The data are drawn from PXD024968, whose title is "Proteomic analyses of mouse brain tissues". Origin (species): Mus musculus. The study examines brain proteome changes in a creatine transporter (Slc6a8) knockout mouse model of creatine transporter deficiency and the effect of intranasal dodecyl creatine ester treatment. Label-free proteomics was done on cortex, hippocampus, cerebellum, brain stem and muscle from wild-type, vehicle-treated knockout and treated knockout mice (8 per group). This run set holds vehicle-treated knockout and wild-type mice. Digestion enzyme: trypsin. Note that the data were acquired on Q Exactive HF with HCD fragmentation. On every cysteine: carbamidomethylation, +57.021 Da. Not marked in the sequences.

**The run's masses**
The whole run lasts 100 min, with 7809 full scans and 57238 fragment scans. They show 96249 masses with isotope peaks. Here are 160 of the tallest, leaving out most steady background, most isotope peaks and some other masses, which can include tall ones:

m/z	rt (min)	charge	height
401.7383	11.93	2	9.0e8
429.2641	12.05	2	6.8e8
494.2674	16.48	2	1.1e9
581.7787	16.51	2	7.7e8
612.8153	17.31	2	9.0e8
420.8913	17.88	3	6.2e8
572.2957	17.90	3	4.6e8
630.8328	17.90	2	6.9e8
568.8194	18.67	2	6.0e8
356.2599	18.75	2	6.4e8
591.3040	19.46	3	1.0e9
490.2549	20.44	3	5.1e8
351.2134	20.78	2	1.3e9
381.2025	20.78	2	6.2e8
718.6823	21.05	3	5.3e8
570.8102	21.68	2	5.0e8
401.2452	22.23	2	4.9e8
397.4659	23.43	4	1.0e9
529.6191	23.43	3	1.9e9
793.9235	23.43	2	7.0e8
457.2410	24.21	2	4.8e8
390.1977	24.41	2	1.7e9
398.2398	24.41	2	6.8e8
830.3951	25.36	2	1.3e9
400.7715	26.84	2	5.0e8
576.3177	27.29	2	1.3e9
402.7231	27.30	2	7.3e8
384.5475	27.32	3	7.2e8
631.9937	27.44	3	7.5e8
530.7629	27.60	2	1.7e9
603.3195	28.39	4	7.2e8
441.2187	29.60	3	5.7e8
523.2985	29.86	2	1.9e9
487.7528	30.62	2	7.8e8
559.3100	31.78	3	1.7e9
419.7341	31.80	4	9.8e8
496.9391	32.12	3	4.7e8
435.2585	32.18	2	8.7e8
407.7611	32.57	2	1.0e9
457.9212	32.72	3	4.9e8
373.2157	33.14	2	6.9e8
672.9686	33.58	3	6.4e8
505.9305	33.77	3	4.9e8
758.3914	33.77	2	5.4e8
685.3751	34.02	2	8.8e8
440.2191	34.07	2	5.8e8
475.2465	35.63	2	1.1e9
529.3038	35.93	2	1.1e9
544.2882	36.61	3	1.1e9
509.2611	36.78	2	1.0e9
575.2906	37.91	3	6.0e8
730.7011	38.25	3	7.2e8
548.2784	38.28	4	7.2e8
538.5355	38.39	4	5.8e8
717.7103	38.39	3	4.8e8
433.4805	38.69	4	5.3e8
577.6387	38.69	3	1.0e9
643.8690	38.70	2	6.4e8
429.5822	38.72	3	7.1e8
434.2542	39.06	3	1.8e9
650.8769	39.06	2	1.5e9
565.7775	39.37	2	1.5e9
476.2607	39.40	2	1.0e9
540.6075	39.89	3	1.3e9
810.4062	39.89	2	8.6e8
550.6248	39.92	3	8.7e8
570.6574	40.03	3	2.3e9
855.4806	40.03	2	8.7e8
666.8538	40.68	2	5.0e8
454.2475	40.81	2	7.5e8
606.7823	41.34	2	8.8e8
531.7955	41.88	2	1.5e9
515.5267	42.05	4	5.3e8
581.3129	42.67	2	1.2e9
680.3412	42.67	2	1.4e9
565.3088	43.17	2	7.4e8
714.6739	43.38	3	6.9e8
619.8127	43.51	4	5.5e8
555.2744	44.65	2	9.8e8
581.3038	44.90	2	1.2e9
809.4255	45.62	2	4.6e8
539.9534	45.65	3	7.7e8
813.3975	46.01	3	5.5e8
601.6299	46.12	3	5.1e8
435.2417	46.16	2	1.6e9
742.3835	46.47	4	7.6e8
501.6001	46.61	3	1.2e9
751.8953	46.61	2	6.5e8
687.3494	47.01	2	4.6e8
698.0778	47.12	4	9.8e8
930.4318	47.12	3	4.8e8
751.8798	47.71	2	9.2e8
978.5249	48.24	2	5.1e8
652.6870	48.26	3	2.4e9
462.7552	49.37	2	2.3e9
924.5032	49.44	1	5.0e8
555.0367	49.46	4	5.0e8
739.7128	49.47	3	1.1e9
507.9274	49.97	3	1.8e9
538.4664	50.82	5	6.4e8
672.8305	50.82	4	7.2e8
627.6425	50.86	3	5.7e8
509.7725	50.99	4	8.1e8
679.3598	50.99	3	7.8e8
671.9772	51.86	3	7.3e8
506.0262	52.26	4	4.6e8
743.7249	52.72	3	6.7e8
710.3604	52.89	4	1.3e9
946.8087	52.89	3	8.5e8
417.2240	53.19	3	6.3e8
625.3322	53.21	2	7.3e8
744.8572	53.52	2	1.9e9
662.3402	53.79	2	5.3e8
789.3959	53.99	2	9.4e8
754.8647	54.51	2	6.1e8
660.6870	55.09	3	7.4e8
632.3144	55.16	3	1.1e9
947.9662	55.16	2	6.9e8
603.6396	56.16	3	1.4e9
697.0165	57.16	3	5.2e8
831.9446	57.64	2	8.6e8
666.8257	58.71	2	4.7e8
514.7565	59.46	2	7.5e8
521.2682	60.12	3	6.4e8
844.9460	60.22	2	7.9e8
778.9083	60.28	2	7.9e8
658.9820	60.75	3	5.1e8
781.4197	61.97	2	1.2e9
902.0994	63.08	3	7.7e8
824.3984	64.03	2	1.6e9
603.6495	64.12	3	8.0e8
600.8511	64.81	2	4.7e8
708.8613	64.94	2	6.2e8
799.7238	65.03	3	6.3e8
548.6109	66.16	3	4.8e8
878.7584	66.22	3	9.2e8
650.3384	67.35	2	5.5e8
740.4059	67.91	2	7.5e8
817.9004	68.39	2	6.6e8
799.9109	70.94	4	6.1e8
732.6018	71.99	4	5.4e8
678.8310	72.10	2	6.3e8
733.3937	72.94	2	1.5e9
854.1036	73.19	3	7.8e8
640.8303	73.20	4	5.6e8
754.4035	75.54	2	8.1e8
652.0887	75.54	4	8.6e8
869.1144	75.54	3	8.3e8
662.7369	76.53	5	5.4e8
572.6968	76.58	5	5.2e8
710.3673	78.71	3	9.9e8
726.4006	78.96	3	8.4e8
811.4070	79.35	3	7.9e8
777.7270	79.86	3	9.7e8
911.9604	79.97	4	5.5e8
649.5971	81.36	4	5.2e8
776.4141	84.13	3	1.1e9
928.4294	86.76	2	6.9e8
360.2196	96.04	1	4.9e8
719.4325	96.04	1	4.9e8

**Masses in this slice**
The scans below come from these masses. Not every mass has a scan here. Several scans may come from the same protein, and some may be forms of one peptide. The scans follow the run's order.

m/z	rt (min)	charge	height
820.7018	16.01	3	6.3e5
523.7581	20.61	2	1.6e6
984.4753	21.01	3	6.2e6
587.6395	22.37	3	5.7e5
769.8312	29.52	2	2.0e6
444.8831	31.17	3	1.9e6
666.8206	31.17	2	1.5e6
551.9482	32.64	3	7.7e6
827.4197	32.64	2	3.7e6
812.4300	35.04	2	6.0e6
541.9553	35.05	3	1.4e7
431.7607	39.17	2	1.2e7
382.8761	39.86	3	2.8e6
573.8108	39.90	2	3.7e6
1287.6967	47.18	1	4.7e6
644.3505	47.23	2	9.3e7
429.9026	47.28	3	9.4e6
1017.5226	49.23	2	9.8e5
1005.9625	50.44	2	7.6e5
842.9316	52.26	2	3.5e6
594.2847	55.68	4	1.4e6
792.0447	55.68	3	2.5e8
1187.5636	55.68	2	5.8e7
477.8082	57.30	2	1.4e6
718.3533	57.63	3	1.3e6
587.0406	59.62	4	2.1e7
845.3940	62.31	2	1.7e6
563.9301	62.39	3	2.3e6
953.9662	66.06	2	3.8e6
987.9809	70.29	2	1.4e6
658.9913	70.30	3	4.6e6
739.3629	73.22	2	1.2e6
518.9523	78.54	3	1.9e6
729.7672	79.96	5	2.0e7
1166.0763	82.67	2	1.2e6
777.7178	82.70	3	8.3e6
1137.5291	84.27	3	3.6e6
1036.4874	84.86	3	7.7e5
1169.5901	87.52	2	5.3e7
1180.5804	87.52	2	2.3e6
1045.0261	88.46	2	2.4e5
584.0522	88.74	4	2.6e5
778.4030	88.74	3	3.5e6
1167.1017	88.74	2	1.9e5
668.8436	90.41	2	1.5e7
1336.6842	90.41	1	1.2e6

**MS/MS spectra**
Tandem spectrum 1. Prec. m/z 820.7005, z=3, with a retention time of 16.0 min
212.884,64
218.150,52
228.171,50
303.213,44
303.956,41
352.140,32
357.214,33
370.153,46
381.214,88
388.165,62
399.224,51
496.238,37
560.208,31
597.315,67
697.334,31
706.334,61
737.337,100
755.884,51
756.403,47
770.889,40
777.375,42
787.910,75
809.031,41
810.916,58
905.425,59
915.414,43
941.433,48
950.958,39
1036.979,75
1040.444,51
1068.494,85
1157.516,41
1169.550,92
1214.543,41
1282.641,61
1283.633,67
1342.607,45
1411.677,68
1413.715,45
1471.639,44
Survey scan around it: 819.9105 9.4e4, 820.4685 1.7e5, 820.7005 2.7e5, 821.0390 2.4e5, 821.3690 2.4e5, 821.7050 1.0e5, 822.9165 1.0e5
Assigned peaks: y2 +AK 218.150 | y3 +Y 381.214 | y4 +D 496.238 | y8 941.433 | y12 1342.607 | y13 +E 1471.639 | y17^2 950.958 | y19^2 +GD 1036.979 | y20^3 +H 737.337 | b3 +YSH 388.165 | b5 +GD 560.208 | b19^2 1040.444 | b21^2 +YA 1157.516 | b3-H2O 370.153
Best match: YSHGDSTKLEESNASSRDDYAK
Posterior probability: 90%
Also possible: -
Likely co-fragmented peptide: VKELTYQTEEDRK, 2+, precursor 819.92. Ions: b2 228.171 | y2 303.213 | b3 357.214 | y6 777.375 | y8 1068.494 | y9 1169.550 | y10 1282.641 | y11 1411.677

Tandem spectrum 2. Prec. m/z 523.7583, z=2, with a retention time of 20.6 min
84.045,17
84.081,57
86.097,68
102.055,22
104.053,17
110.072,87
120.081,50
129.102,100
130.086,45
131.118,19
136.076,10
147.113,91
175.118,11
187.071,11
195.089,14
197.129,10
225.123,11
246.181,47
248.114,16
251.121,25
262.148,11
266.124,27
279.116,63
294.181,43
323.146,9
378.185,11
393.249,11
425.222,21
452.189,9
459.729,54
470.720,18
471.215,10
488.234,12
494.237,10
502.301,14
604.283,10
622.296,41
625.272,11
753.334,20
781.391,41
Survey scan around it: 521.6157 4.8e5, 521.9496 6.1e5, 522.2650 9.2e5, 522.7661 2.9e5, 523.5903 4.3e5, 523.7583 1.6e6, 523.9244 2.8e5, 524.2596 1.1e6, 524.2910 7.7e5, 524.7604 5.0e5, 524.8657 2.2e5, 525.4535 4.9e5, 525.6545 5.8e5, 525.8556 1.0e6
Assigned peaks: y1 +K 147.113 | y2 +F 294.181 | y3 +M 425.222 | y7 781.391 | y8^2 +H 459.729 | y9^2 +G 488.234 | b3 +AGH 266.124 | b4 +G 323.146 | b5 +E 452.189 | b7 +AV 622.296 | b8 +M 753.334 | y1-H2O 129.102 | y1-NH3 130.086 | b3-H2O 248.114 | b7-H2O 604.283 | internal GE 187.071 | internal GH 195.089 | internal MF-CO 251.121 | internal MF 279.116 | internal VMF 378.185 | imm. E-H2O 84.045 | imm. K-NH3 84.081 | imm. E 102.055 | imm. M 104.053 | imm. H 110.072 | imm. F 120.081
Best match: AGHGEAVMFK
Posterior probability: 99%
Also possible: -

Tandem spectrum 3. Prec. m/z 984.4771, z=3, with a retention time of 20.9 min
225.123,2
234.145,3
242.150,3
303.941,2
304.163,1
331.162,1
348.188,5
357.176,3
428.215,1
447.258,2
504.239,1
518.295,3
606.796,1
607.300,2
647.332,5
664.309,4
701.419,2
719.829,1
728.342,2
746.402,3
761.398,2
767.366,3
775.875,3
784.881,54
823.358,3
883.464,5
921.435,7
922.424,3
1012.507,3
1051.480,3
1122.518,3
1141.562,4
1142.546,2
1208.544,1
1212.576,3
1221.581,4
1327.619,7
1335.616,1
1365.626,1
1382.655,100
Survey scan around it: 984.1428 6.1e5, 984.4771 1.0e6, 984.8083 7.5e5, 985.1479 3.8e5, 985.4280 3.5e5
Assigned peaks: -
Best match: not identified

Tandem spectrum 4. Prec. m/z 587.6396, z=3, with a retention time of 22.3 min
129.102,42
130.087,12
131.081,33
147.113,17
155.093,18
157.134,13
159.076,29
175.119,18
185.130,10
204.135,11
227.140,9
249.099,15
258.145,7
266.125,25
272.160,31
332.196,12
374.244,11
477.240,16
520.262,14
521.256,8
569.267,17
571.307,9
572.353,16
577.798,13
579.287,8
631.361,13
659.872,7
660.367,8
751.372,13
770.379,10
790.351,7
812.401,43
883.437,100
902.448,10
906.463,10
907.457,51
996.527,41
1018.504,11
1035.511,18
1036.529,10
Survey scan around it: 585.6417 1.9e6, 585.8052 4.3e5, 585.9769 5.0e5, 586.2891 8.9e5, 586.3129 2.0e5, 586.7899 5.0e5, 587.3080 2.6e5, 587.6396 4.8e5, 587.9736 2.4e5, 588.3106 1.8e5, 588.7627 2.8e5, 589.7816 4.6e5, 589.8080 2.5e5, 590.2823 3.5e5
Assigned peaks: y1 +K 147.113 | y5 572.353 | y13^2 631.361 | y14^2 +G 659.872 | y1-H2O 129.102 | y1-NH3 130.087 | y2-NH3 227.140 | b9-H2O 790.351
Best match: QGEQGPPGGPGNIATRPK
Posterior probability: 60%
Also possible: -

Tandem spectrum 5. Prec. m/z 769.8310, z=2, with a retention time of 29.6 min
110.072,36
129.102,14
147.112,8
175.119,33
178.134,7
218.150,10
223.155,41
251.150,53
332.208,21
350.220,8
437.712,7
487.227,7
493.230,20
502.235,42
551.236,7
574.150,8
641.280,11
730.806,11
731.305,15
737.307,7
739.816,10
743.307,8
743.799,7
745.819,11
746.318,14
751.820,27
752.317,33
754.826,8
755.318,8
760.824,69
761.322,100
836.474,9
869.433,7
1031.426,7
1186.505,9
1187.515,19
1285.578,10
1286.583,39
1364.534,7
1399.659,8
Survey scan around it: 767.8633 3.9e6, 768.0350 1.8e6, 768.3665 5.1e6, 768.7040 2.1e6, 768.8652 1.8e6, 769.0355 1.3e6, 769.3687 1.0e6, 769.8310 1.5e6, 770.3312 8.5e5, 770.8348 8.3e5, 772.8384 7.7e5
Assigned peaks: -
Best match: unknown

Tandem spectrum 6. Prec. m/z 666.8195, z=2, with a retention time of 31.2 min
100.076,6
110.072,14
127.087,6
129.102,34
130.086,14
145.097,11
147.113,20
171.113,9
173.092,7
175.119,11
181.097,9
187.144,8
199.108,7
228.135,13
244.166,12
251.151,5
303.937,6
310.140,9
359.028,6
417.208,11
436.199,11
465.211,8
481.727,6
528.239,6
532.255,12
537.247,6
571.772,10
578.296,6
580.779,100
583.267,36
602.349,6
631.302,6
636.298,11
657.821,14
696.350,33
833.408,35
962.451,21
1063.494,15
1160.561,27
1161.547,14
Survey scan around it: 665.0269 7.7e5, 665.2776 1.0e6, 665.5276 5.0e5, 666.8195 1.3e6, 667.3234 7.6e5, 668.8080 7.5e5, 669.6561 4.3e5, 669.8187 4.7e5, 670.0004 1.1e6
Assigned peaks: y1 +R 175.119 | y3 +TC 436.199 | y4 +F 583.267 | y5 +L 696.350 | y6 +H 833.408 | y6^2 417.208 | y7 +E 962.451 | y7^2 481.727 | y8 +T 1063.494 | y8^2 532.255 | y9 +P 1160.561 | y9^2 580.779 | y10^2 +T 631.302 | b2 +AT 173.092 | y9-H2O^2 571.772 | a2 145.097 | precursor-H2O^2 657.821 | internal TP-CO 171.113 | internal TP-H2O 181.097 | internal TP 199.108 | internal HL 251.151 | internal PTEH 465.211 | internal PTEHL 578.296 | imm. H 110.072
Best match: ATPTEHLFTCR
Posterior probability: 99%
Also possible: -

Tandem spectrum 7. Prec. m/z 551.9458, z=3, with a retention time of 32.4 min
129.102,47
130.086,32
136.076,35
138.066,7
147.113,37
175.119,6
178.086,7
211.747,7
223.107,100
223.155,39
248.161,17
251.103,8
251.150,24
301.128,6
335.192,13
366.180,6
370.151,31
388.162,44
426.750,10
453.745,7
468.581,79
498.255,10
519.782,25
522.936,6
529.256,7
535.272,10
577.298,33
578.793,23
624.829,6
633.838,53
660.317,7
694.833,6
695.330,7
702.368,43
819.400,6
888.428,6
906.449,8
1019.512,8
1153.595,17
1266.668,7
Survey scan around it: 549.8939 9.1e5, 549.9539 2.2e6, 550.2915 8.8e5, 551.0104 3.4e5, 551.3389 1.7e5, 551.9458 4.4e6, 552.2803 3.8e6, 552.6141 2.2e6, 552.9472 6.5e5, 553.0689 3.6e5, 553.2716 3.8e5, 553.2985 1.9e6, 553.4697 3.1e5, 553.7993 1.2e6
Assigned peaks: y1 +K 147.113 | y2 +T 248.161 | y3 +S 335.192 | y4 +Y 498.255 | y7^2 +RVV 426.750 | y9^2 +AD 519.782 | y10 +D 1153.595 | y10^2 577.298 | y11 +I 1266.668 | y11^2 633.838 | y12^2 +H 702.368 | y12^3 468.581 | y13^3 +Y 522.936 | b2 +SY 251.103 | b3 +H 388.162 | b9^2 529.256 | b10^2 +V 578.793 | b11^2 +Y 660.317 | y1-H2O 129.102 | y1-NH3 130.086 | y11-H2O^2 624.829 | b3-H2O 370.151 | b12-H2O^2 694.833 | b12-NH3^2 695.330 | a2 223.107 | internal HI-CO 223.155 | internal HI 251.150 | internal YH 301.128 | internal HID 366.180 | imm. Y 136.076
Best match: SYHIDADRVVYSTK
Posterior probability: 99%
Also possible: -

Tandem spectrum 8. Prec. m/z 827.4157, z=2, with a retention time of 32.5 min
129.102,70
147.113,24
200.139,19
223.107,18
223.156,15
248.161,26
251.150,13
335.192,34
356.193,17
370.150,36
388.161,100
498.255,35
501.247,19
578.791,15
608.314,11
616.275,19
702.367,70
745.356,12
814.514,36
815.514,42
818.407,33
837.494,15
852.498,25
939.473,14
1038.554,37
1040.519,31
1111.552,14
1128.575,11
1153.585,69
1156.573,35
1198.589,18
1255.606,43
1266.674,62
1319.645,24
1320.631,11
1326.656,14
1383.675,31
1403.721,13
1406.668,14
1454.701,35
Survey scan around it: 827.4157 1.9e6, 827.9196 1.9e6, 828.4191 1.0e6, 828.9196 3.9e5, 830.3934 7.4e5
The same neutral mass as scan 7, in a different charge state and at about the same time. Recurring here: scan 7's b10^2, y1, y2, y3, y4, y10, y11 and y12^2.
Assigned peaks: y1 +K 147.113 | y2 +T 248.161 | y3 +S 335.192 | y4 +Y 498.255 | y7 +RVV 852.498 | y9 +AD 1038.554 | y10 +D 1153.585 | y11 +I 1266.674 | y12 +H 1403.721 | y12^2 702.367 | b3 +SYH 388.161 | b4 +I 501.247 | b5 +D 616.275 | b10 1156.573 | b10^2 578.791 | b11 +Y 1319.645 | b12 +S 1406.668 | y1-H2O 129.102 | b3-H2O 370.150 | b13-H2O^2 745.356 | a2 223.107 | a10 1128.575 | precursor-H2O^2 818.407 | internal HI-CO 223.156 | internal HI 251.150
Best match: SYHIDADRVVYSTK
Posterior probability: 99%
Also possible: -
Likely co-fragmented peptide: AKAGAGSATLSMAYAGAR, 2+, precursor 827.42. Ions: b2 200.139 | y6 608.314 | y9 939.473 | y10 1040.519 | y11 1111.552 | y12 1198.589 | y13 1255.606 | y15 1383.675 | y16 1454.701

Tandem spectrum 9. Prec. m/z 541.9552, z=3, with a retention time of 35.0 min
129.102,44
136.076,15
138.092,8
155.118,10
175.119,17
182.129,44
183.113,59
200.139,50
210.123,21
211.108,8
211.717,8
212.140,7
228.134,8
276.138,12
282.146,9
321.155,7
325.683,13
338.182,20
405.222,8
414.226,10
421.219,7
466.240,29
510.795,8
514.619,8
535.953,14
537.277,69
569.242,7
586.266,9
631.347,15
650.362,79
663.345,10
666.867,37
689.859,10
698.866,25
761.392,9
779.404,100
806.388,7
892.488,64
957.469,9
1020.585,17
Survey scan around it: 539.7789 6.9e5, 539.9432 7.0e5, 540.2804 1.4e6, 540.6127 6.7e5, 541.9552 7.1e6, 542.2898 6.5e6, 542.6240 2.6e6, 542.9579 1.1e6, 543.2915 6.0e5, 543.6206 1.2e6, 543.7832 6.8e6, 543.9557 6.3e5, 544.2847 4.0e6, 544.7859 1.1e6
Assigned peaks: y1 +R 175.119 | y2 +Y 338.182 | y3 +Q 466.240 | y4 +A 537.277 | y5 +L 650.362 | y5^2 325.683 | y6 +E 779.404 | y7 +L 892.488 | y8 +K 1020.585 | y8^2 510.795 | y11^2 +GTM[Oxidation] 663.345 | y12^2 +A 698.866 | b2 +QV 228.134 | y2-NH3 321.155 | y6-H2O 761.392 | y11-CH4SO^2 631.347 | y12-CH4SO^2 666.867 | y12-H2O^2 689.859 | b2-H2O 210.123 | b2-NH3 211.108 | b3-NH3 282.146 | b6-H2O 586.266 | b8-H2O^2 414.226 | b9-NH3 957.469 | a2 200.139 | precursor-H2O^3 535.953 | internal M[Oxidation]K 276.138 | imm. Y 136.076
Best match: QVAGTM[Oxidation]KLELAQYR
Posterior probability: 99%
Also possible: -

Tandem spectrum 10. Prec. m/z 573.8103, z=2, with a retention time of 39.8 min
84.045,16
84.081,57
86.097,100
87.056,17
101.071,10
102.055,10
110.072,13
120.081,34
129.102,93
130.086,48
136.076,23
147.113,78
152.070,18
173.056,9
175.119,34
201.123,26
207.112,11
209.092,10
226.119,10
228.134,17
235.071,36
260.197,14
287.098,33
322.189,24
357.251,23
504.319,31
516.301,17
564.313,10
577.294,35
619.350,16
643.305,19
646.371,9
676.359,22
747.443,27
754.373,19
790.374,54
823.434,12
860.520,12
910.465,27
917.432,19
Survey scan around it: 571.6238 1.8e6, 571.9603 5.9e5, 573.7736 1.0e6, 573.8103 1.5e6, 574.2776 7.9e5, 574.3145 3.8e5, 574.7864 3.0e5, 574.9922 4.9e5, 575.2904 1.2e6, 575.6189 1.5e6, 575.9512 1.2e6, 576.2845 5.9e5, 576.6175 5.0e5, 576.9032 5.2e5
Assigned peaks: y1 +K 147.113 | y2 +I 260.197 | y3 +P 357.251 | y4 +F 504.319 | y5 +D 619.350 | y6 +K 747.443 | y7 +L 860.520 | y9^2 +GN 516.301 | b2 +DG 173.056 | b3 +N 287.098 | b6 +LKD 643.305 | b7 +F 790.374 | y1-H2O 129.102 | y1-NH3 130.086 | internal NL 228.134 | imm. K-NH3 84.081 | imm. L/I 86.097 | imm. N 87.056 | imm. F 120.081
Best match: DGNLKDFPIK
Posterior probability: 99%
Also possible: -

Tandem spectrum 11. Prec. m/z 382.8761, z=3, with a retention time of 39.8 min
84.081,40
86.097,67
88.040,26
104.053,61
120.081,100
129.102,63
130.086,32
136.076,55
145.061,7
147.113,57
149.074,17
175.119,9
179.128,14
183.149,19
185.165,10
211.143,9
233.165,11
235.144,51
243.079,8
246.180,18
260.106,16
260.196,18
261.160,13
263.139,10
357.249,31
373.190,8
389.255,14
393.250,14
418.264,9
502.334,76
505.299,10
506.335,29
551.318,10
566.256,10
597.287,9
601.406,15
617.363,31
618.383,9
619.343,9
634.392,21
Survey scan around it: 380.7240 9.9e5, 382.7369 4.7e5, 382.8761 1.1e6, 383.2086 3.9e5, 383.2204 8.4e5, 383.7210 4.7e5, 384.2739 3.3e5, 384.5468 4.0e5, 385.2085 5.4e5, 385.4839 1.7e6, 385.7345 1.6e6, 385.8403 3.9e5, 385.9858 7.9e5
Same neutral mass as scan 10, at another charge and at about the same time. Recurring here: that scan's y1, y2, y3 and y5.
Assigned peaks: y1 +K 147.113 | y2 +I 260.196 | y3 +P 357.249 | y3^2 179.128 | y5 +DF 619.343 | y1-H2O 129.102 | y1-NH3 130.086 | a1 88.040 | a2 145.061 | imm. K-NH3 84.081 | imm. L/I 86.097 | imm. F 120.081
Best match: DGNLKDFPIK
Posterior probability: 90%
Also possible: -

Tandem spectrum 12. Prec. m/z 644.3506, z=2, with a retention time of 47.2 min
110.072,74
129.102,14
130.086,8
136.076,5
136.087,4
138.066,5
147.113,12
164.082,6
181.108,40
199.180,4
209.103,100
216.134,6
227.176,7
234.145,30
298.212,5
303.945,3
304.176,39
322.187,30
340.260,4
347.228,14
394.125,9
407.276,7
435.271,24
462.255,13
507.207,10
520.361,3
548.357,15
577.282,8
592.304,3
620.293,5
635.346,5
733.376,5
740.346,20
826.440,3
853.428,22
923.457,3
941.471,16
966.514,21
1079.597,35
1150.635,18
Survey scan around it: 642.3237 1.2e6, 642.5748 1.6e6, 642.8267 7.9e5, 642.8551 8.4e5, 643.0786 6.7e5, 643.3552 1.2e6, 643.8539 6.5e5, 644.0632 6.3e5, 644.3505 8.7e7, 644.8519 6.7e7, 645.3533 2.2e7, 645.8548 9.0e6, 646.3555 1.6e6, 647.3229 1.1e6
Assigned peaks: y1 +K 147.113 | y2 +S 234.145 | y3 +L 347.228 | y4 +D 462.255 | y5 +D 577.282 | y6 +Y 740.346 | y7 +I 853.428 | y8 +I 966.514 | y9 +L 1079.597 | y10 +A 1150.635 | b2 +HA 209.103 | b3 +L 322.187 | b4 +I 435.271 | b5 +I 548.357 | b7 +YD 826.440 | b8 +D 941.471 | y1-H2O 129.102 | y1-NH3 130.086 | y2-H2O 216.134 | b3-H2O 304.176 | b8-H2O 923.457 | a2 181.108 | a4 407.276 | a5 520.361 | precursor-H2O^2 635.346 | internal LI-CO 199.180 | internal LI 227.176 | internal ALI 298.212 | internal LII 340.260 | internal YDD 394.125 | internal IYDD 507.207 | imm. H 110.072 | imm. Y 136.076
Best match: HALIIYDDLSK
Posterior probability: 99%
Also possible: -

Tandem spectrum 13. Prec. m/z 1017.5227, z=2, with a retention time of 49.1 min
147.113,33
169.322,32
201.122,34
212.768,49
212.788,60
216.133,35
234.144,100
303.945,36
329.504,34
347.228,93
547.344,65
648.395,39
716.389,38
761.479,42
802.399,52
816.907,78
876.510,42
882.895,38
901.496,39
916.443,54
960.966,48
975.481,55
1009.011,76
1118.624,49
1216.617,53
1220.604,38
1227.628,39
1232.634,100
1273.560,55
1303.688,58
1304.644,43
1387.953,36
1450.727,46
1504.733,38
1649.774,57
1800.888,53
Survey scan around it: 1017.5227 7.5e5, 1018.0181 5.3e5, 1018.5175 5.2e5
Assigned peaks: y1 +K 147.113 | y2 +S 234.144 | y3 +L 347.228 | y5 +SL 547.344 | y6 +T 648.395 | y7 +L 761.479 | y8 +D 876.510 | y10 +NQ 1118.624 | y11 +N 1232.634 | y12 +A 1303.688 | y13^2 +K 716.389 | y18^2 960.966 | b2 +IS 201.122 | b8 802.399 | b9 +N 916.443 | b12 +NQD 1273.560 | b17 1800.888 | y2-H2O 216.133 | precursor-NH3^2 1009.011
Best match: ISTEGDKANNQDLTSLLSK
Posterior probability: 99%
Also possible: -

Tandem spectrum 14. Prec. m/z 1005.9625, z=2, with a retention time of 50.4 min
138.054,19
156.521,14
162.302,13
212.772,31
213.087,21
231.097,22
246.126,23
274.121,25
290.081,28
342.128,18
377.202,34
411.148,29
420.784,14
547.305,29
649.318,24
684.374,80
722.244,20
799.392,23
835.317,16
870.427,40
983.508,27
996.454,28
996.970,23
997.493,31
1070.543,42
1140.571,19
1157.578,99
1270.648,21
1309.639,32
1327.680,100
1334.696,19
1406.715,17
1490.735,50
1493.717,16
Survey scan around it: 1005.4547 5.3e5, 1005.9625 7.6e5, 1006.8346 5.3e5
Assigned peaks: y3 +TEK 377.202 | y5 +GI 547.305 | y6 +H 684.374 | y7 +D 799.392 | y8 +A 870.427 | y9 +L 983.508 | y10 +S 1070.543 | y11 +S 1157.578 | y12 +L 1270.648 | y13 +G 1327.680 | y14 +Y 1490.735 | b2 +ET 231.097 | b2-H2O 213.087 | b3-H2O 342.128 | b6-H2O 722.244 | b7-H2O 835.317 | precursor-H2O^2 996.454 | internal EC 290.081
Best match: ETECYGLSSLADHGITEK via the M+1 peak
Posterior probability: 99%
Also possible: -

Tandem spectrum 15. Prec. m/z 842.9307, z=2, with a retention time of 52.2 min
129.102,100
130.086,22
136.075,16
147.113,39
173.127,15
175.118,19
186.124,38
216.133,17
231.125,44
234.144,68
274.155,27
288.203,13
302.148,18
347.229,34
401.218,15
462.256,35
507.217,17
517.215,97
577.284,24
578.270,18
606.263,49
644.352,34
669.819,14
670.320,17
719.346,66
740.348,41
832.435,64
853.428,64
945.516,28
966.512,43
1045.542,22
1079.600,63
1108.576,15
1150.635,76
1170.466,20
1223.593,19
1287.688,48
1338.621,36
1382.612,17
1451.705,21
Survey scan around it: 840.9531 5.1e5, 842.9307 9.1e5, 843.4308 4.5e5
Against scan 12, the neutral mass is about 397.16 Da heavier. Recurring here: scan 12's y3, y4, y5, y6, y7, y8, y9 and y10. Moved by the same mass: that scan's b2 to 606.263 (b6 here), b3 to 719.346 (b7 here), b4 to 832.435 (b8 here), b5 to 945.516 (b9 here), b7 to 1223.593 (b11 here).
Assigned peaks: y1 +K 147.113 | y2 +S 234.144 | y3 +L 347.229 | y4 +D 462.256 | y5 +D 577.284 | y6 +Y 740.348 | y7 +I 853.428 | y8 +I 966.512 | y9 +L 1079.600 | y10 +A 1150.635 | y11 +H 1287.688 | y11^2 644.352 | b6 606.263 | b7 +L 719.346 | b8 +I 832.435 | b9 +I 945.516 | b10 +Y 1108.576 | b11 +D 1223.593 | b12 +D 1338.621 | b12^2 669.819 | b13 +L 1451.705 | y1-H2O 129.102 | y1-NH3 130.086 | y2-H2O 216.133 | b5-H2O 517.215 | a6 578.270 | internal GK 186.124 | imm. Y 136.075 | b12^2 13C 670.320
Best match: DN[Ammonia-loss]GKHALIIYDDLSK
Posterior probability: 70%
Also possible: -

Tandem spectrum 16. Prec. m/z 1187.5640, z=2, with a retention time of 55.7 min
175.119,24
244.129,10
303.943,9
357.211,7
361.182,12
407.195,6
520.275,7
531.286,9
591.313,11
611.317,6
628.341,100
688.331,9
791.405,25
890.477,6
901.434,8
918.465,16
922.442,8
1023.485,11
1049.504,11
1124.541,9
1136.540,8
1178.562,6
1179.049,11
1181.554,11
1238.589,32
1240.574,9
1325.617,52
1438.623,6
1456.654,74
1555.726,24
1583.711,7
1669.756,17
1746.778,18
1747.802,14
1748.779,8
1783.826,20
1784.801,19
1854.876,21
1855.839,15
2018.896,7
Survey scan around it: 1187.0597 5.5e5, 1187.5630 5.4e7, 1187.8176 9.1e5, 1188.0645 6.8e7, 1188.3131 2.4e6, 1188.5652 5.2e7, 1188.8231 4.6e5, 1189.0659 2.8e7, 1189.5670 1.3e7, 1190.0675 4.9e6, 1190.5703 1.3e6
Assigned peaks: y1 +R 175.119 | y3 +AD 361.182 | y5 +GI 531.286 | y6 +P 628.341 | y7 +Y 791.405 | y8 +M 922.442 | y9 +T 1023.485 | y10 +T 1124.541 | y11 +G 1181.554 | y12 +G 1238.589 | y13 +S 1325.617 | y14 +M 1456.654 | y15 +V 1555.726 | y16 +N 1669.756 | y17 +N 1783.826 | b2 +KD 244.129 | b3 +L 357.211 | b4 +Y 520.275 | b5 +A 591.313 | b8 +NNV 918.465 | b9 +M 1049.504 | b10 +S 1136.540 | b15 1583.711 | b16 +Y 1746.778 | y6-NH3 611.317 | y14-H2O 1438.623 | b6-NH3 688.331 | b8-NH3 901.434 | a8 890.477 | precursor-H2O^2 1178.562 | precursor-NH3^2 1179.049
Best match: KDLYANNVMSGGTTMYPGIADR
Posterior probability: 99%
Also possible: -

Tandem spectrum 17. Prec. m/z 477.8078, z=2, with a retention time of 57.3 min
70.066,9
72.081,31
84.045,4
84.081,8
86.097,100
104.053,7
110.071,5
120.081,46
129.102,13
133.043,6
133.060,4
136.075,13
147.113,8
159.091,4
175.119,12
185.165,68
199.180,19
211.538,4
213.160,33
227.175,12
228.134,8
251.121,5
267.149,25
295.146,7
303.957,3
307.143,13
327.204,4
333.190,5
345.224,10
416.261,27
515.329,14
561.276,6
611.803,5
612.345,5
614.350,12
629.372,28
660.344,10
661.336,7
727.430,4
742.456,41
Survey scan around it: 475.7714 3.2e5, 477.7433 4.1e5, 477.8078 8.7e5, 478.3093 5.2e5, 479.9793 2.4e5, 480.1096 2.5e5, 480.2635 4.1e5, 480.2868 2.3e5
Assigned peaks: y1 +R 175.119 | y3 +GL 345.224 | y4 +A 416.261 | y5 +V 515.329 | y6 +N 629.372 | y7 +L 742.456 | b2 +LV 213.160 | y6-NH3 612.345 | a2 185.165 | internal LN 228.134 | internal VLN 327.204 | imm. V 72.081 | imm. L/I 86.097
Best match: LVLNVAGLR
Posterior probability: 99%
Also possible: -

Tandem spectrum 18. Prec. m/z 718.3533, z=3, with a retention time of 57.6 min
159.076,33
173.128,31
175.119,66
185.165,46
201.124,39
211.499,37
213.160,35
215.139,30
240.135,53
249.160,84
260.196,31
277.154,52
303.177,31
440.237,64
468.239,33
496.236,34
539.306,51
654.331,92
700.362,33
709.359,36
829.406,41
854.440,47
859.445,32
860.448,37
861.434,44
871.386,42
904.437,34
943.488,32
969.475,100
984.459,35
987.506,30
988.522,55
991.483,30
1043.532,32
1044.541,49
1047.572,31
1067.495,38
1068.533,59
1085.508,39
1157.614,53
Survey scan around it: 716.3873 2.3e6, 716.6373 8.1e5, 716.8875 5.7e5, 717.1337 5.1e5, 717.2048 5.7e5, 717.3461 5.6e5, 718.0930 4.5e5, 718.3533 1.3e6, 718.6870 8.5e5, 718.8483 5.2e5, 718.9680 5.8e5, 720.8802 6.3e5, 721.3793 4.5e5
Assigned peaks: y1 +R 175.119 | y3 +AG 303.177 | y4 +H 440.237 | y5 +V 539.306 | y6 +D 654.331 | y8 +SL 854.440 | y9 +D 969.475 | y10 +V 1068.533 | y15^2 829.406 | b4 496.236 | b7 +PYD 871.386 | b8 +L 984.459 | b9 +T 1085.508 | b9-H2O 1067.495 | a4 468.239 | internal TV-CO 173.128 | internal TV 201.124 | internal LT 215.139
Best match: LNMHPYDLTVDSLDVHAGR
Posterior probability: 99%
Also possible: -

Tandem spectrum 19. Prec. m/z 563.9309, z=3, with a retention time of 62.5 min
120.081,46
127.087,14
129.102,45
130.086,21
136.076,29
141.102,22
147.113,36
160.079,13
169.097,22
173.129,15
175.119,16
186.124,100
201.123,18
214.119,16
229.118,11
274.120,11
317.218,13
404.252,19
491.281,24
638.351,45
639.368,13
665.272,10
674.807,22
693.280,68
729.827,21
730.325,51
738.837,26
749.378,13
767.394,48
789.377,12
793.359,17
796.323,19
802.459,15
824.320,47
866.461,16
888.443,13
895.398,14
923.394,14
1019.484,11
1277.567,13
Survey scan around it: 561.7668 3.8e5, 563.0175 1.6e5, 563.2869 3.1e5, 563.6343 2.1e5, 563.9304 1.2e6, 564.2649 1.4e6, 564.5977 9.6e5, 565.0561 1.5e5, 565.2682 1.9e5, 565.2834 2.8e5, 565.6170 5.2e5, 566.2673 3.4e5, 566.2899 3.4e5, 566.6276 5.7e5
Assigned peaks: y1 +K 147.113 | y3 +GL 317.218 | y4 +S 404.252 | y5 +S 491.281 | y6 +F 638.351 | y7 +E 767.394 | y8 +V 866.461 | y11 +EE[Cation:Na]M 1277.567 | y12^2 +A 674.807 | y13^2 +Q 738.837 | b2 +NV 214.119 | b6 693.280 | b7 +M 824.320 | b8 +V 923.394 | y1-H2O 129.102 | y1-NH3 130.086 | y7-H2O 749.378 | y13-H2O^2 729.827 | y13-NH3^2 730.325 | a2 186.124 | a7 796.323 | a8 895.398 | internal VE-CO 201.123 | internal VE 229.118 | imm. F 120.081
Best match: NVQAEEMVEFSSGLK with a sodium ion in place of a proton (+21.982 Da) (unlocalised)
Posterior probability: 90%
Also possible: -

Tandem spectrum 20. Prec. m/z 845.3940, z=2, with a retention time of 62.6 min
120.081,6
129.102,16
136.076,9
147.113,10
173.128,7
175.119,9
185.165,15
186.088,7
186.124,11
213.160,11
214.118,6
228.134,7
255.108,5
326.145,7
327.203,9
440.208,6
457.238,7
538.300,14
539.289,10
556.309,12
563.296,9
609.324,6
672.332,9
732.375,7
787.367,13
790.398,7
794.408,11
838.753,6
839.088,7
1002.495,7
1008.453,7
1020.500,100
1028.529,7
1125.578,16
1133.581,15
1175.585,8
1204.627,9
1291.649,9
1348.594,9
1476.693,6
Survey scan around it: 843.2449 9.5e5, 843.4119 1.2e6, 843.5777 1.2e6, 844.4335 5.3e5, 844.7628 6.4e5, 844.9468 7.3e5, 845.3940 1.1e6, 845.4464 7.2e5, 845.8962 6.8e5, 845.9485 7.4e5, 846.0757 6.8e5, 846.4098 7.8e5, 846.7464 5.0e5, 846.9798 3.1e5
Assigned peaks: y1 +K 147.113 | y12 1348.594 | y13 +Q 1476.693 | b2 +NV 214.118 | y1-H2O 129.102 | a2 186.124 | imm. F 120.081
Best match: NVQAEEMVEFSSGLK with a sodium ion in place of a proton (+21.982 Da) (unlocalised)
Posterior probability: 40%
Also possible: -

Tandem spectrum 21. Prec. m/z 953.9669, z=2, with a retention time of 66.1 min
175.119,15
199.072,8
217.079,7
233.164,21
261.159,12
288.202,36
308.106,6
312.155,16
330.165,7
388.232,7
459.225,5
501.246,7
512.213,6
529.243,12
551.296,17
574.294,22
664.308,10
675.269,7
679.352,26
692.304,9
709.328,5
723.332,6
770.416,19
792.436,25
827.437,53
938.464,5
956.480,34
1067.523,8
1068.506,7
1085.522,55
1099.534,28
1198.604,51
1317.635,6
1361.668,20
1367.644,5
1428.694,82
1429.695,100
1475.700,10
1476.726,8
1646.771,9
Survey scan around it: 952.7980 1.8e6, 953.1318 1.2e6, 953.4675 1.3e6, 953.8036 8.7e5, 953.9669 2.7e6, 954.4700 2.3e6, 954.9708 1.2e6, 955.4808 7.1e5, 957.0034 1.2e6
Assigned peaks: y1 +R 175.119 | y2 +I 288.202 | y5 +GND 574.294 | y7 +PV 770.416 | y8 +G 827.437 | y9 +E 956.480 | y10 +E 1085.522 | y11 +L 1198.604 | y12 +Y 1361.668 | y13 +N 1475.700 | y15 +GN 1646.771 | b2 +FL 261.159 | b6 709.328 | y9-H2O 938.464 | b5-NH3 529.243 | b6-NH3 692.304 | a2 233.164
Best match: FLGNNYLEEGPVGNDIR
Posterior probability: 99%
Also possible: -

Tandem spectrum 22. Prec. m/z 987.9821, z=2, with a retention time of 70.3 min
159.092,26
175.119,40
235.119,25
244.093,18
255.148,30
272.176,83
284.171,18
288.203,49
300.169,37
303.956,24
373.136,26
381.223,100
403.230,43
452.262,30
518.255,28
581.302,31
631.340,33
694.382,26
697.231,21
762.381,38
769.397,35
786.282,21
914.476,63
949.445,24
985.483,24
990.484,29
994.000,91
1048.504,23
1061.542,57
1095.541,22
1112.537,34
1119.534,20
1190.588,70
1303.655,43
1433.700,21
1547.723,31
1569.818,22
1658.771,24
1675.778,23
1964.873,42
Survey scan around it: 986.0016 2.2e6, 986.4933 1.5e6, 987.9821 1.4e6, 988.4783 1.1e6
Assigned peaks: y2 +HK 284.171 | y3 +P 381.223 | y4 +A 452.262 | y5 +E 581.302 | y6 +I 694.382 | y8 +GY 914.476 | y9 +F 1061.542 | y10 +E 1190.588 | y11 +I 1303.655 | y13 +DE 1547.723 | y14 +Q 1675.778 | b2 +WI 300.169 | y14-NH3 1658.771 | a2 272.176 | internal PH 235.119 | internal QD 244.093 | internal QDE 373.136 | imm. W 159.092
Best match: WIQDEIEFGYIEAPHK
Posterior probability: 99%
Also possible: -

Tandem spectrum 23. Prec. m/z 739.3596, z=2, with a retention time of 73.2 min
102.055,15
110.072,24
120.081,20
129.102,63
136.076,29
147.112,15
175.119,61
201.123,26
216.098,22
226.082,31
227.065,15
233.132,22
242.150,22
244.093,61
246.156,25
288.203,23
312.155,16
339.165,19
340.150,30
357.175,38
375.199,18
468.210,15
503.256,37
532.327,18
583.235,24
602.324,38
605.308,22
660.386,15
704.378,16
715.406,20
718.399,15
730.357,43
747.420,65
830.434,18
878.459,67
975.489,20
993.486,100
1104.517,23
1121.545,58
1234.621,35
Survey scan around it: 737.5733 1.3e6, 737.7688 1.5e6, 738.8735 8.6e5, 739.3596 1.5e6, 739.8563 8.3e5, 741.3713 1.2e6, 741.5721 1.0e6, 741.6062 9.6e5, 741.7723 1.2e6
Assigned peaks: y1 +R 175.119 | y2 +L 288.203 | y4 +MI 532.327 | y5 +Q 660.386 | y6 +S 747.420 | y7 +M 878.459 | y8 +D 993.486 | y9 +Q 1121.545 | y10 +L 1234.621 | b2 +QD 244.093 | b3 +L 357.175 | y9-NH3 1104.517 | b2-H2O 226.082 | b2-NH3 227.065 | b3-H2O 339.165 | b3-NH3 340.150 | b4-NH3 468.210 | b5-NH3 583.235 | a2 216.098 | precursor-H2O^2 730.357 | internal LQ 242.150
Best match: QDLQDMSQMILR
Posterior probability: 99%
Also possible: -

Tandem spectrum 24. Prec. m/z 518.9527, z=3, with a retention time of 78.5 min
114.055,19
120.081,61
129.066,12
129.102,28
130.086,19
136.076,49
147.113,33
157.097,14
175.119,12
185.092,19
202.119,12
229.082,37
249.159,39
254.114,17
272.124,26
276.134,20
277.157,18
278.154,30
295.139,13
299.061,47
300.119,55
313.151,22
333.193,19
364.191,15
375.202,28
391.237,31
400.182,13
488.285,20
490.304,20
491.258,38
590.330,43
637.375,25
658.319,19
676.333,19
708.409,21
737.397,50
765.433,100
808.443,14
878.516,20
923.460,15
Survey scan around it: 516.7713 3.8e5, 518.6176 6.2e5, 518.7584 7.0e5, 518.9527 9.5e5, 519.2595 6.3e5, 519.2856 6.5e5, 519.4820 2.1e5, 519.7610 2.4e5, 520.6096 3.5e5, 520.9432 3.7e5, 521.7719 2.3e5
Assigned peaks: -
Best match: none found

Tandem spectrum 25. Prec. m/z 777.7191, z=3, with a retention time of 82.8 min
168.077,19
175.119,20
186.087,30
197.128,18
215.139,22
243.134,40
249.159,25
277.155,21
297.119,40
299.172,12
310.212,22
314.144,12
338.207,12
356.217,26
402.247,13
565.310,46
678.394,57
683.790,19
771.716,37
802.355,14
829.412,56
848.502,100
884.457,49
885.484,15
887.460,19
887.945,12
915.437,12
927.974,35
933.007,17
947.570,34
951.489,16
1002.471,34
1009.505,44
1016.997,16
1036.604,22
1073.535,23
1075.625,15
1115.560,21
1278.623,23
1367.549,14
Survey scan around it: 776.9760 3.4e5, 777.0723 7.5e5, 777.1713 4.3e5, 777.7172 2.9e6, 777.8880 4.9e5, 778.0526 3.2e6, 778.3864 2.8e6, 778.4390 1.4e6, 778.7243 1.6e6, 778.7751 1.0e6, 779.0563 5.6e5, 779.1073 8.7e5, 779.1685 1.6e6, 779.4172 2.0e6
Assigned peaks: y1 +R 175.119 | y4 +AGV 402.247 | y5 +Y 565.310 | y6 +I 678.394 | y8 +AV 848.502 | y9 +V 947.570 | y10 +Q 1075.625 | y16^2 884.457 | y17^2 +S 927.974 | y18^2 +Y 1009.505 | y19^2 +Q 1073.535 | b2 +QG 186.087 | b3 +Q 314.144 | b2-H2O 168.077 | b3-NH3 297.119 | b12-NH3 1367.549 | precursor-H2O^3 771.716 | internal IY-CO 249.159 | internal IY 277.155 | internal QVA 299.172
Best match: QGQYSPMAIEEQVAVIYAGVR with a sodium ion in place of a proton (+21.982 Da); the site is not settled
Posterior probability: 90%
Also possible: -

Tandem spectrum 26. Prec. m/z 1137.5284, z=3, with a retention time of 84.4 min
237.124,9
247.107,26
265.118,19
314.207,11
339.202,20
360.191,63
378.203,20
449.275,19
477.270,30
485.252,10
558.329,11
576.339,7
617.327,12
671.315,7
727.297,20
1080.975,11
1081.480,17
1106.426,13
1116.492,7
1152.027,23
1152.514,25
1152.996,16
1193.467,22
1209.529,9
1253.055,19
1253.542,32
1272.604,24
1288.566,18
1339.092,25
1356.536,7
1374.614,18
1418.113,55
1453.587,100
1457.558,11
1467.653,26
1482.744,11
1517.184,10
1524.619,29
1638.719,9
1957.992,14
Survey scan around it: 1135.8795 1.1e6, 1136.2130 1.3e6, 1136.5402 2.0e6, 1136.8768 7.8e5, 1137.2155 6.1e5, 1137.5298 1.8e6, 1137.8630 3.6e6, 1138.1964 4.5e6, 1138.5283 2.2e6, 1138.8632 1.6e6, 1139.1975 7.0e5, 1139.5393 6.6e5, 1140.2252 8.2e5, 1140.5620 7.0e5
Assigned peaks: -
Best match: unassigned

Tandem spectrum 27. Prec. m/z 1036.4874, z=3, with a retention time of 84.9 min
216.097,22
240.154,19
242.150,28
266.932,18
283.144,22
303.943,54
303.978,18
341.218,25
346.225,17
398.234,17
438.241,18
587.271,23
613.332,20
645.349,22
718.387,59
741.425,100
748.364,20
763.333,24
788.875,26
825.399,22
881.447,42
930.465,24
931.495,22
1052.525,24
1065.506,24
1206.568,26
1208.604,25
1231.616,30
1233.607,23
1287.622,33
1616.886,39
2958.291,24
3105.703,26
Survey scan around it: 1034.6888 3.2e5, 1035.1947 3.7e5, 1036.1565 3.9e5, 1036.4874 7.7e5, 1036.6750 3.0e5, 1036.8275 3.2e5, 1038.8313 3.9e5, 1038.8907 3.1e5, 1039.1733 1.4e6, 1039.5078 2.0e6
Assigned peaks: -
Best match: unknown

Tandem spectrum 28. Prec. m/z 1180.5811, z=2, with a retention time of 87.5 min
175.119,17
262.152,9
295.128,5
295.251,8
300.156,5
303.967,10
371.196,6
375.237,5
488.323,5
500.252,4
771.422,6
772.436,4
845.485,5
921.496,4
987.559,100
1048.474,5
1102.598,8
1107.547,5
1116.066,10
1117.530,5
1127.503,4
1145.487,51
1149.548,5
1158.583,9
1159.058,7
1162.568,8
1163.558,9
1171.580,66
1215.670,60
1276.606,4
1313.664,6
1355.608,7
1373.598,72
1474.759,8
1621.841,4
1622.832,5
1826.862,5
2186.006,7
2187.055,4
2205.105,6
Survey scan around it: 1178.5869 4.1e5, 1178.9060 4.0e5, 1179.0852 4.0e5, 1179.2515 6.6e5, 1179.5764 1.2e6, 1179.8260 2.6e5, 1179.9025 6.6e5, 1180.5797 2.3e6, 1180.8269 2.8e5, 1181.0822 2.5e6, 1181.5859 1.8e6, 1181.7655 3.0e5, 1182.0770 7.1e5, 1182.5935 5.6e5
Assigned peaks: -
Best match: unassigned

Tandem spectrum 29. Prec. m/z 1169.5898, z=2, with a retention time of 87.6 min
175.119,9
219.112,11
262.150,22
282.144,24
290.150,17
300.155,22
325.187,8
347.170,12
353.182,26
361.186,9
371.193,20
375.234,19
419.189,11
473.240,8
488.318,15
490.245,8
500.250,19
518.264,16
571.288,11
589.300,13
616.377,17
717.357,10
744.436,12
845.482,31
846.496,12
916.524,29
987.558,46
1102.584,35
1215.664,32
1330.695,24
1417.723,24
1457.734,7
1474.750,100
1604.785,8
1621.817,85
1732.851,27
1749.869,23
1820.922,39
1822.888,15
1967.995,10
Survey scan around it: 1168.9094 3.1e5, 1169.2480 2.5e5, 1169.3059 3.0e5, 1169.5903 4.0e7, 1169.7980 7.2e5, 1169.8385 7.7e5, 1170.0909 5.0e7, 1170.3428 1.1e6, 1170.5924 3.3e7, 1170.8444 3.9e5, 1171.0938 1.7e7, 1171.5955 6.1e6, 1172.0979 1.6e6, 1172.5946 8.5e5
Assigned peaks: y1 +R 175.119 | y2 +S 262.150 | y3 +L 375.234 | y4 +L 488.318 | y5 +Q 616.377 | y6 +Q 744.436 | y7 +T 845.482 | y8 +A 916.524 | y9 +A 987.558 | y10 +D 1102.584 | y11 +L 1215.664 | y12 +D 1330.695 | y13 +S 1417.723 | y14 +G 1474.750 | y15 +F 1621.817 | y16 +Q 1749.869 | y17 +A 1820.922 | y18 +F 1967.995 | b3 +EVA 300.155 | b4 +A 371.193 | b5 +F 518.264 | b6 +A 589.300 | b7 +Q 717.357 | y14-NH3 1457.734 | y15-NH3 1604.785 | y16-NH3 1732.851 | b3-H2O 282.144 | b4-H2O 353.182 | b5-H2O 500.250 | b6-H2O 571.288 | internal AF 219.112 | internal AAF 290.150 | internal FAQ 347.170 | internal AAFA 361.186
Best match: EVAAFAQFGSDLDAATQQLLSR
Posterior probability: 99%
Also possible: -

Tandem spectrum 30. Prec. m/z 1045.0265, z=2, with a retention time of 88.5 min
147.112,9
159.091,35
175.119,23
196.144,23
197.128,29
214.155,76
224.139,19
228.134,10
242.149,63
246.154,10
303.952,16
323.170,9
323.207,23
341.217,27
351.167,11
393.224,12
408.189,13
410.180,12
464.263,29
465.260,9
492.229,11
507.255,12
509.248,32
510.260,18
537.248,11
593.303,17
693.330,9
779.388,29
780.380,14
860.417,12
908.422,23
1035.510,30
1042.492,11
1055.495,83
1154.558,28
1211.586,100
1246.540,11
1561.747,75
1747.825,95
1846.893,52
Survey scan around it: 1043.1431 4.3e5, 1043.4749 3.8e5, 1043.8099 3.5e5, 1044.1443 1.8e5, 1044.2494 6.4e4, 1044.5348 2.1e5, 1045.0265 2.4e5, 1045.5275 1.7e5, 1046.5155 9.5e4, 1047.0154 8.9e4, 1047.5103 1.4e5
Assigned peaks: -
Best match: no reliable match

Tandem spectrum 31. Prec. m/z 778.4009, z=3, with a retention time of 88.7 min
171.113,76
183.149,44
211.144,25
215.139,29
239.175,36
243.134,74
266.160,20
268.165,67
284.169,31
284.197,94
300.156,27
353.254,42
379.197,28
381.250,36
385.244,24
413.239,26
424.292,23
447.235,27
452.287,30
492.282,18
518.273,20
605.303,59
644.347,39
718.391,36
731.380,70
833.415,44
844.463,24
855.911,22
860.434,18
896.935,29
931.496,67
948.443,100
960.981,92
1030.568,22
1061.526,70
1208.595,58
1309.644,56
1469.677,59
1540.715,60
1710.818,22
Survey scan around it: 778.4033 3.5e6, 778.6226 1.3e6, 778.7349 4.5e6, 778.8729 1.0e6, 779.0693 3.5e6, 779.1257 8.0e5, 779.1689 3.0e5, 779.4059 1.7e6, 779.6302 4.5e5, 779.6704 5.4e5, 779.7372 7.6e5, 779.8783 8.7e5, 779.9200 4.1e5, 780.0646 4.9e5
Assigned peaks: y2 +HK 284.169 | y3 +Y 447.235 | y4 +A 518.273 | y5 +S 605.303 | y6 +I 718.391 | y7 +D 833.415 | y8 +D 948.443 | y9 +I 1061.526 | y10 +F 1208.595 | y11 +T 1309.644 | y12 +C 1469.677 | y13 +A 1540.715 | y15 +GL 1710.818 | y15^2 855.911 | y17^2 +PL 960.981 | b2 +GL 171.113 | b3 +L 284.197 | b4 +E 413.239 | y2-H2O 266.160 | b5-H2O 492.282 | a4 385.244 | internal PL-CO 183.149 | internal PL 211.144 | internal LE-CO 215.139 | internal LE 243.134 | internal PLG 268.165 | internal PLGL 381.250 | internal PLGLA 452.287
Best match: GLLEPLGLACTFIDDISAYHK
Posterior probability: 99%
Also possible: -

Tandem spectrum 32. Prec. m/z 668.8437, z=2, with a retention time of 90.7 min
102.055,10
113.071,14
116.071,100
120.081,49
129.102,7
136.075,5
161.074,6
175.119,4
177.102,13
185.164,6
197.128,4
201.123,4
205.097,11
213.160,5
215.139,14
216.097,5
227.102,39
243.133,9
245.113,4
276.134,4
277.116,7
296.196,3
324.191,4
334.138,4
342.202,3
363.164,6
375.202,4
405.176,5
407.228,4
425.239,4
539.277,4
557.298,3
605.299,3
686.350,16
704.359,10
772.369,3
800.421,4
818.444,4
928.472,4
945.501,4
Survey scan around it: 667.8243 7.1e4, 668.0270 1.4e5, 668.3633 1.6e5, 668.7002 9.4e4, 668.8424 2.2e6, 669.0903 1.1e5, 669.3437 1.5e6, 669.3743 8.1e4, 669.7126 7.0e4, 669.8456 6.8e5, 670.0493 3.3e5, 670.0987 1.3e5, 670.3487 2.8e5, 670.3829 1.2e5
Assigned peaks: y1 +P 116.071 | y2 +E 245.113 | b2 +EI 243.133 | b3 +V 342.202 | b5 +TN 557.298 | b6 +F 704.359 | b9 +LAG 945.501 | y2-H2O 227.102 | b3-H2O 324.191 | b4-H2O 425.239 | b5-H2O 539.277 | b6-H2O 686.350 | b7-NH3 800.421 | b9-NH3 928.472 | a1 102.055 | a2 215.139 | internal GF-CO 177.102 | internal IV-CO 185.164 | internal VT 201.123 | internal GF 205.097 | internal IV 213.160 | internal TN 216.097 | internal AGF 276.134 | internal FE 277.116 | internal GFE 334.138 | internal TNF 363.164 | internal NFL 375.202 | internal AGFE 405.176 | imm. F 120.081
Best match: EIVTNFLAGFEP
Posterior probability: 99%
Also possible: -

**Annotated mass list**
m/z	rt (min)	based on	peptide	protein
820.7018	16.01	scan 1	YSHGDSTKLEESNASSRDDYAK	Ppp1r3a
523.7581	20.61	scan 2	AGHGEAVMFK	Padi2
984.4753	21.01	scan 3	not assigned	-
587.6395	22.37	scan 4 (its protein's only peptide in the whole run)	QGEQGPPGGPGNIATRPK (uncertain)	Mlip, if the peptide is right (rests on one peptide)
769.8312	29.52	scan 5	not assigned	-
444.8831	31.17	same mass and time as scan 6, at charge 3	ATPTEHLFTCR	Ppp1r3a
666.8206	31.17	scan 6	ATPTEHLFTCR	Ppp1r3a
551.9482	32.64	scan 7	SYHIDADRVVYSTK	Ampd1
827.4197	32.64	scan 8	SYHIDADRVVYSTK	Ampd1
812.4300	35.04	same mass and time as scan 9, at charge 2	QVAGTM[Oxidation]KLELAQYR	Atp5f1a
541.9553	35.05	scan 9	QVAGTM[Oxidation]KLELAQYR	Atp5f1a
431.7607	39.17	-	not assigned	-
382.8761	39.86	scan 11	DGNLKDFPIK	Padi2
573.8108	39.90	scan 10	DGNLKDFPIK	Padi2
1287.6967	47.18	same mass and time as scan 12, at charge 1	HALIIYDDLSK	Atp5f1a
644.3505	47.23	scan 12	HALIIYDDLSK	Atp5f1a
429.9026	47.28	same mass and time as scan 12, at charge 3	HALIIYDDLSK	Atp5f1a
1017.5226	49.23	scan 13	ISTEGDKANNQDLTSLLSK	Ppp1r3a
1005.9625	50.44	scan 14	ETECYGLSSLADHGITEK via the M+1 peak	Ppp1r3a
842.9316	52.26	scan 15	DN[Ammonia-loss]GKHALIIYDDLSK (uncertain)	Atp5f1a, if the peptide is right
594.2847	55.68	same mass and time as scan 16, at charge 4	KDLYANNVMSGGTTMYPGIADR	Acta1
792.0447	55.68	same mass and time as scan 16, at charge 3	KDLYANNVMSGGTTMYPGIADR	Acta1
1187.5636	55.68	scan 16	KDLYANNVMSGGTTMYPGIADR	Acta1
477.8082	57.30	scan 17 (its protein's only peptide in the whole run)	LVLNVAGLR	Kcna7 (rests on one peptide)
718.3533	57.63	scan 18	LNMHPYDLTVDSLDVHAGR	Ampd1
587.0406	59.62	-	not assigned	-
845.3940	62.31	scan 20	NVQAEEMVEFSSGLK, carrying a sodium ion in place of a proton (+21.982 Da) at an undetermined site (only a guess)	Atp5f1a, if the peptide is right
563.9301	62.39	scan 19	NVQAEEMVEFSSGLK with a sodium ion in place of a proton (+21.982 Da); the site is not settled	Atp5f1a
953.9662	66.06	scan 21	FLGNNYLEEGPVGNDIR	Ampd1
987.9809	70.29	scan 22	WIQDEIEFGYIEAPHK	Padi2
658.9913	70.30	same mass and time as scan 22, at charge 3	WIQDEIEFGYIEAPHK	Padi2
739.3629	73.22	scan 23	QDLQDMSQMILR	Padi2
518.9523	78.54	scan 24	not assigned	-
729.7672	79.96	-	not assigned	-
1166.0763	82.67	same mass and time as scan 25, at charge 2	QGQYSPMAIEEQVAVIYAGVR with a sodium ion in place of a proton (+21.982 Da) (unlocalised)	Atp5f1a
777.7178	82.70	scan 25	QGQYSPMAIEEQVAVIYAGVR and a sodium ion in place of a proton (+21.982 Da), position not fixed by the fragments	Atp5f1a
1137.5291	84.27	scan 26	not assigned	-
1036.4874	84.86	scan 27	not assigned	-
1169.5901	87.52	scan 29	EVAAFAQFGSDLDAATQQLLSR	Atp5f1a
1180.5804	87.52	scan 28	not assigned	-
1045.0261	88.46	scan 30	not assigned	-
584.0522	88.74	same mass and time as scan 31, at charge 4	GLLEPLGLACTFIDDISAYHK	Padi2
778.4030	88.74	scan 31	GLLEPLGLACTFIDDISAYHK	Padi2
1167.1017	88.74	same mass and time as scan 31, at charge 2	GLLEPLGLACTFIDDISAYHK	Padi2
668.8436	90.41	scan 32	EIVTNFLAGFEP	Atp5f1a
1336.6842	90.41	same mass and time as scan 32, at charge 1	EIVTNFLAGFEP	Atp5f1a

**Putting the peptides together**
- Scans 1, 6, 13 and 14: 4 peptides of Protein phosphatase 1 regulatory subunit 3A (Ppp1r3a, Q99MR9). These scans cover residues 477-498, 535-553 and 673-701 of its 1089 residues.
- Scans 2, 10, 11, 22, 23 and 31: 5 peptides of Protein-arginine deiminase type-2 (Padi2, Q08642). These scans cover residues 184-195, 356-371, 382-391, 515-524 and 628-648 of its 673 residues.
- Scans 7, 8, 18 and 21: 3 peptides of AMP deaminase 1 (Ampd1, Q3V1D3). These scans cover residues 320-333, 346-364 and 698-714 of its 745 residues.
- Scans 9, 12, 19, 25, 29 and 32: 6 peptides of ATP synthase F(1) complex subunit alpha, mitochondrial (Atp5f1a, Q03265). These scans cover residues 89-103, 306-316, 428-463, 473-493 and 542-553 of its 553 residues. Scans 15 and 20 may belong here too.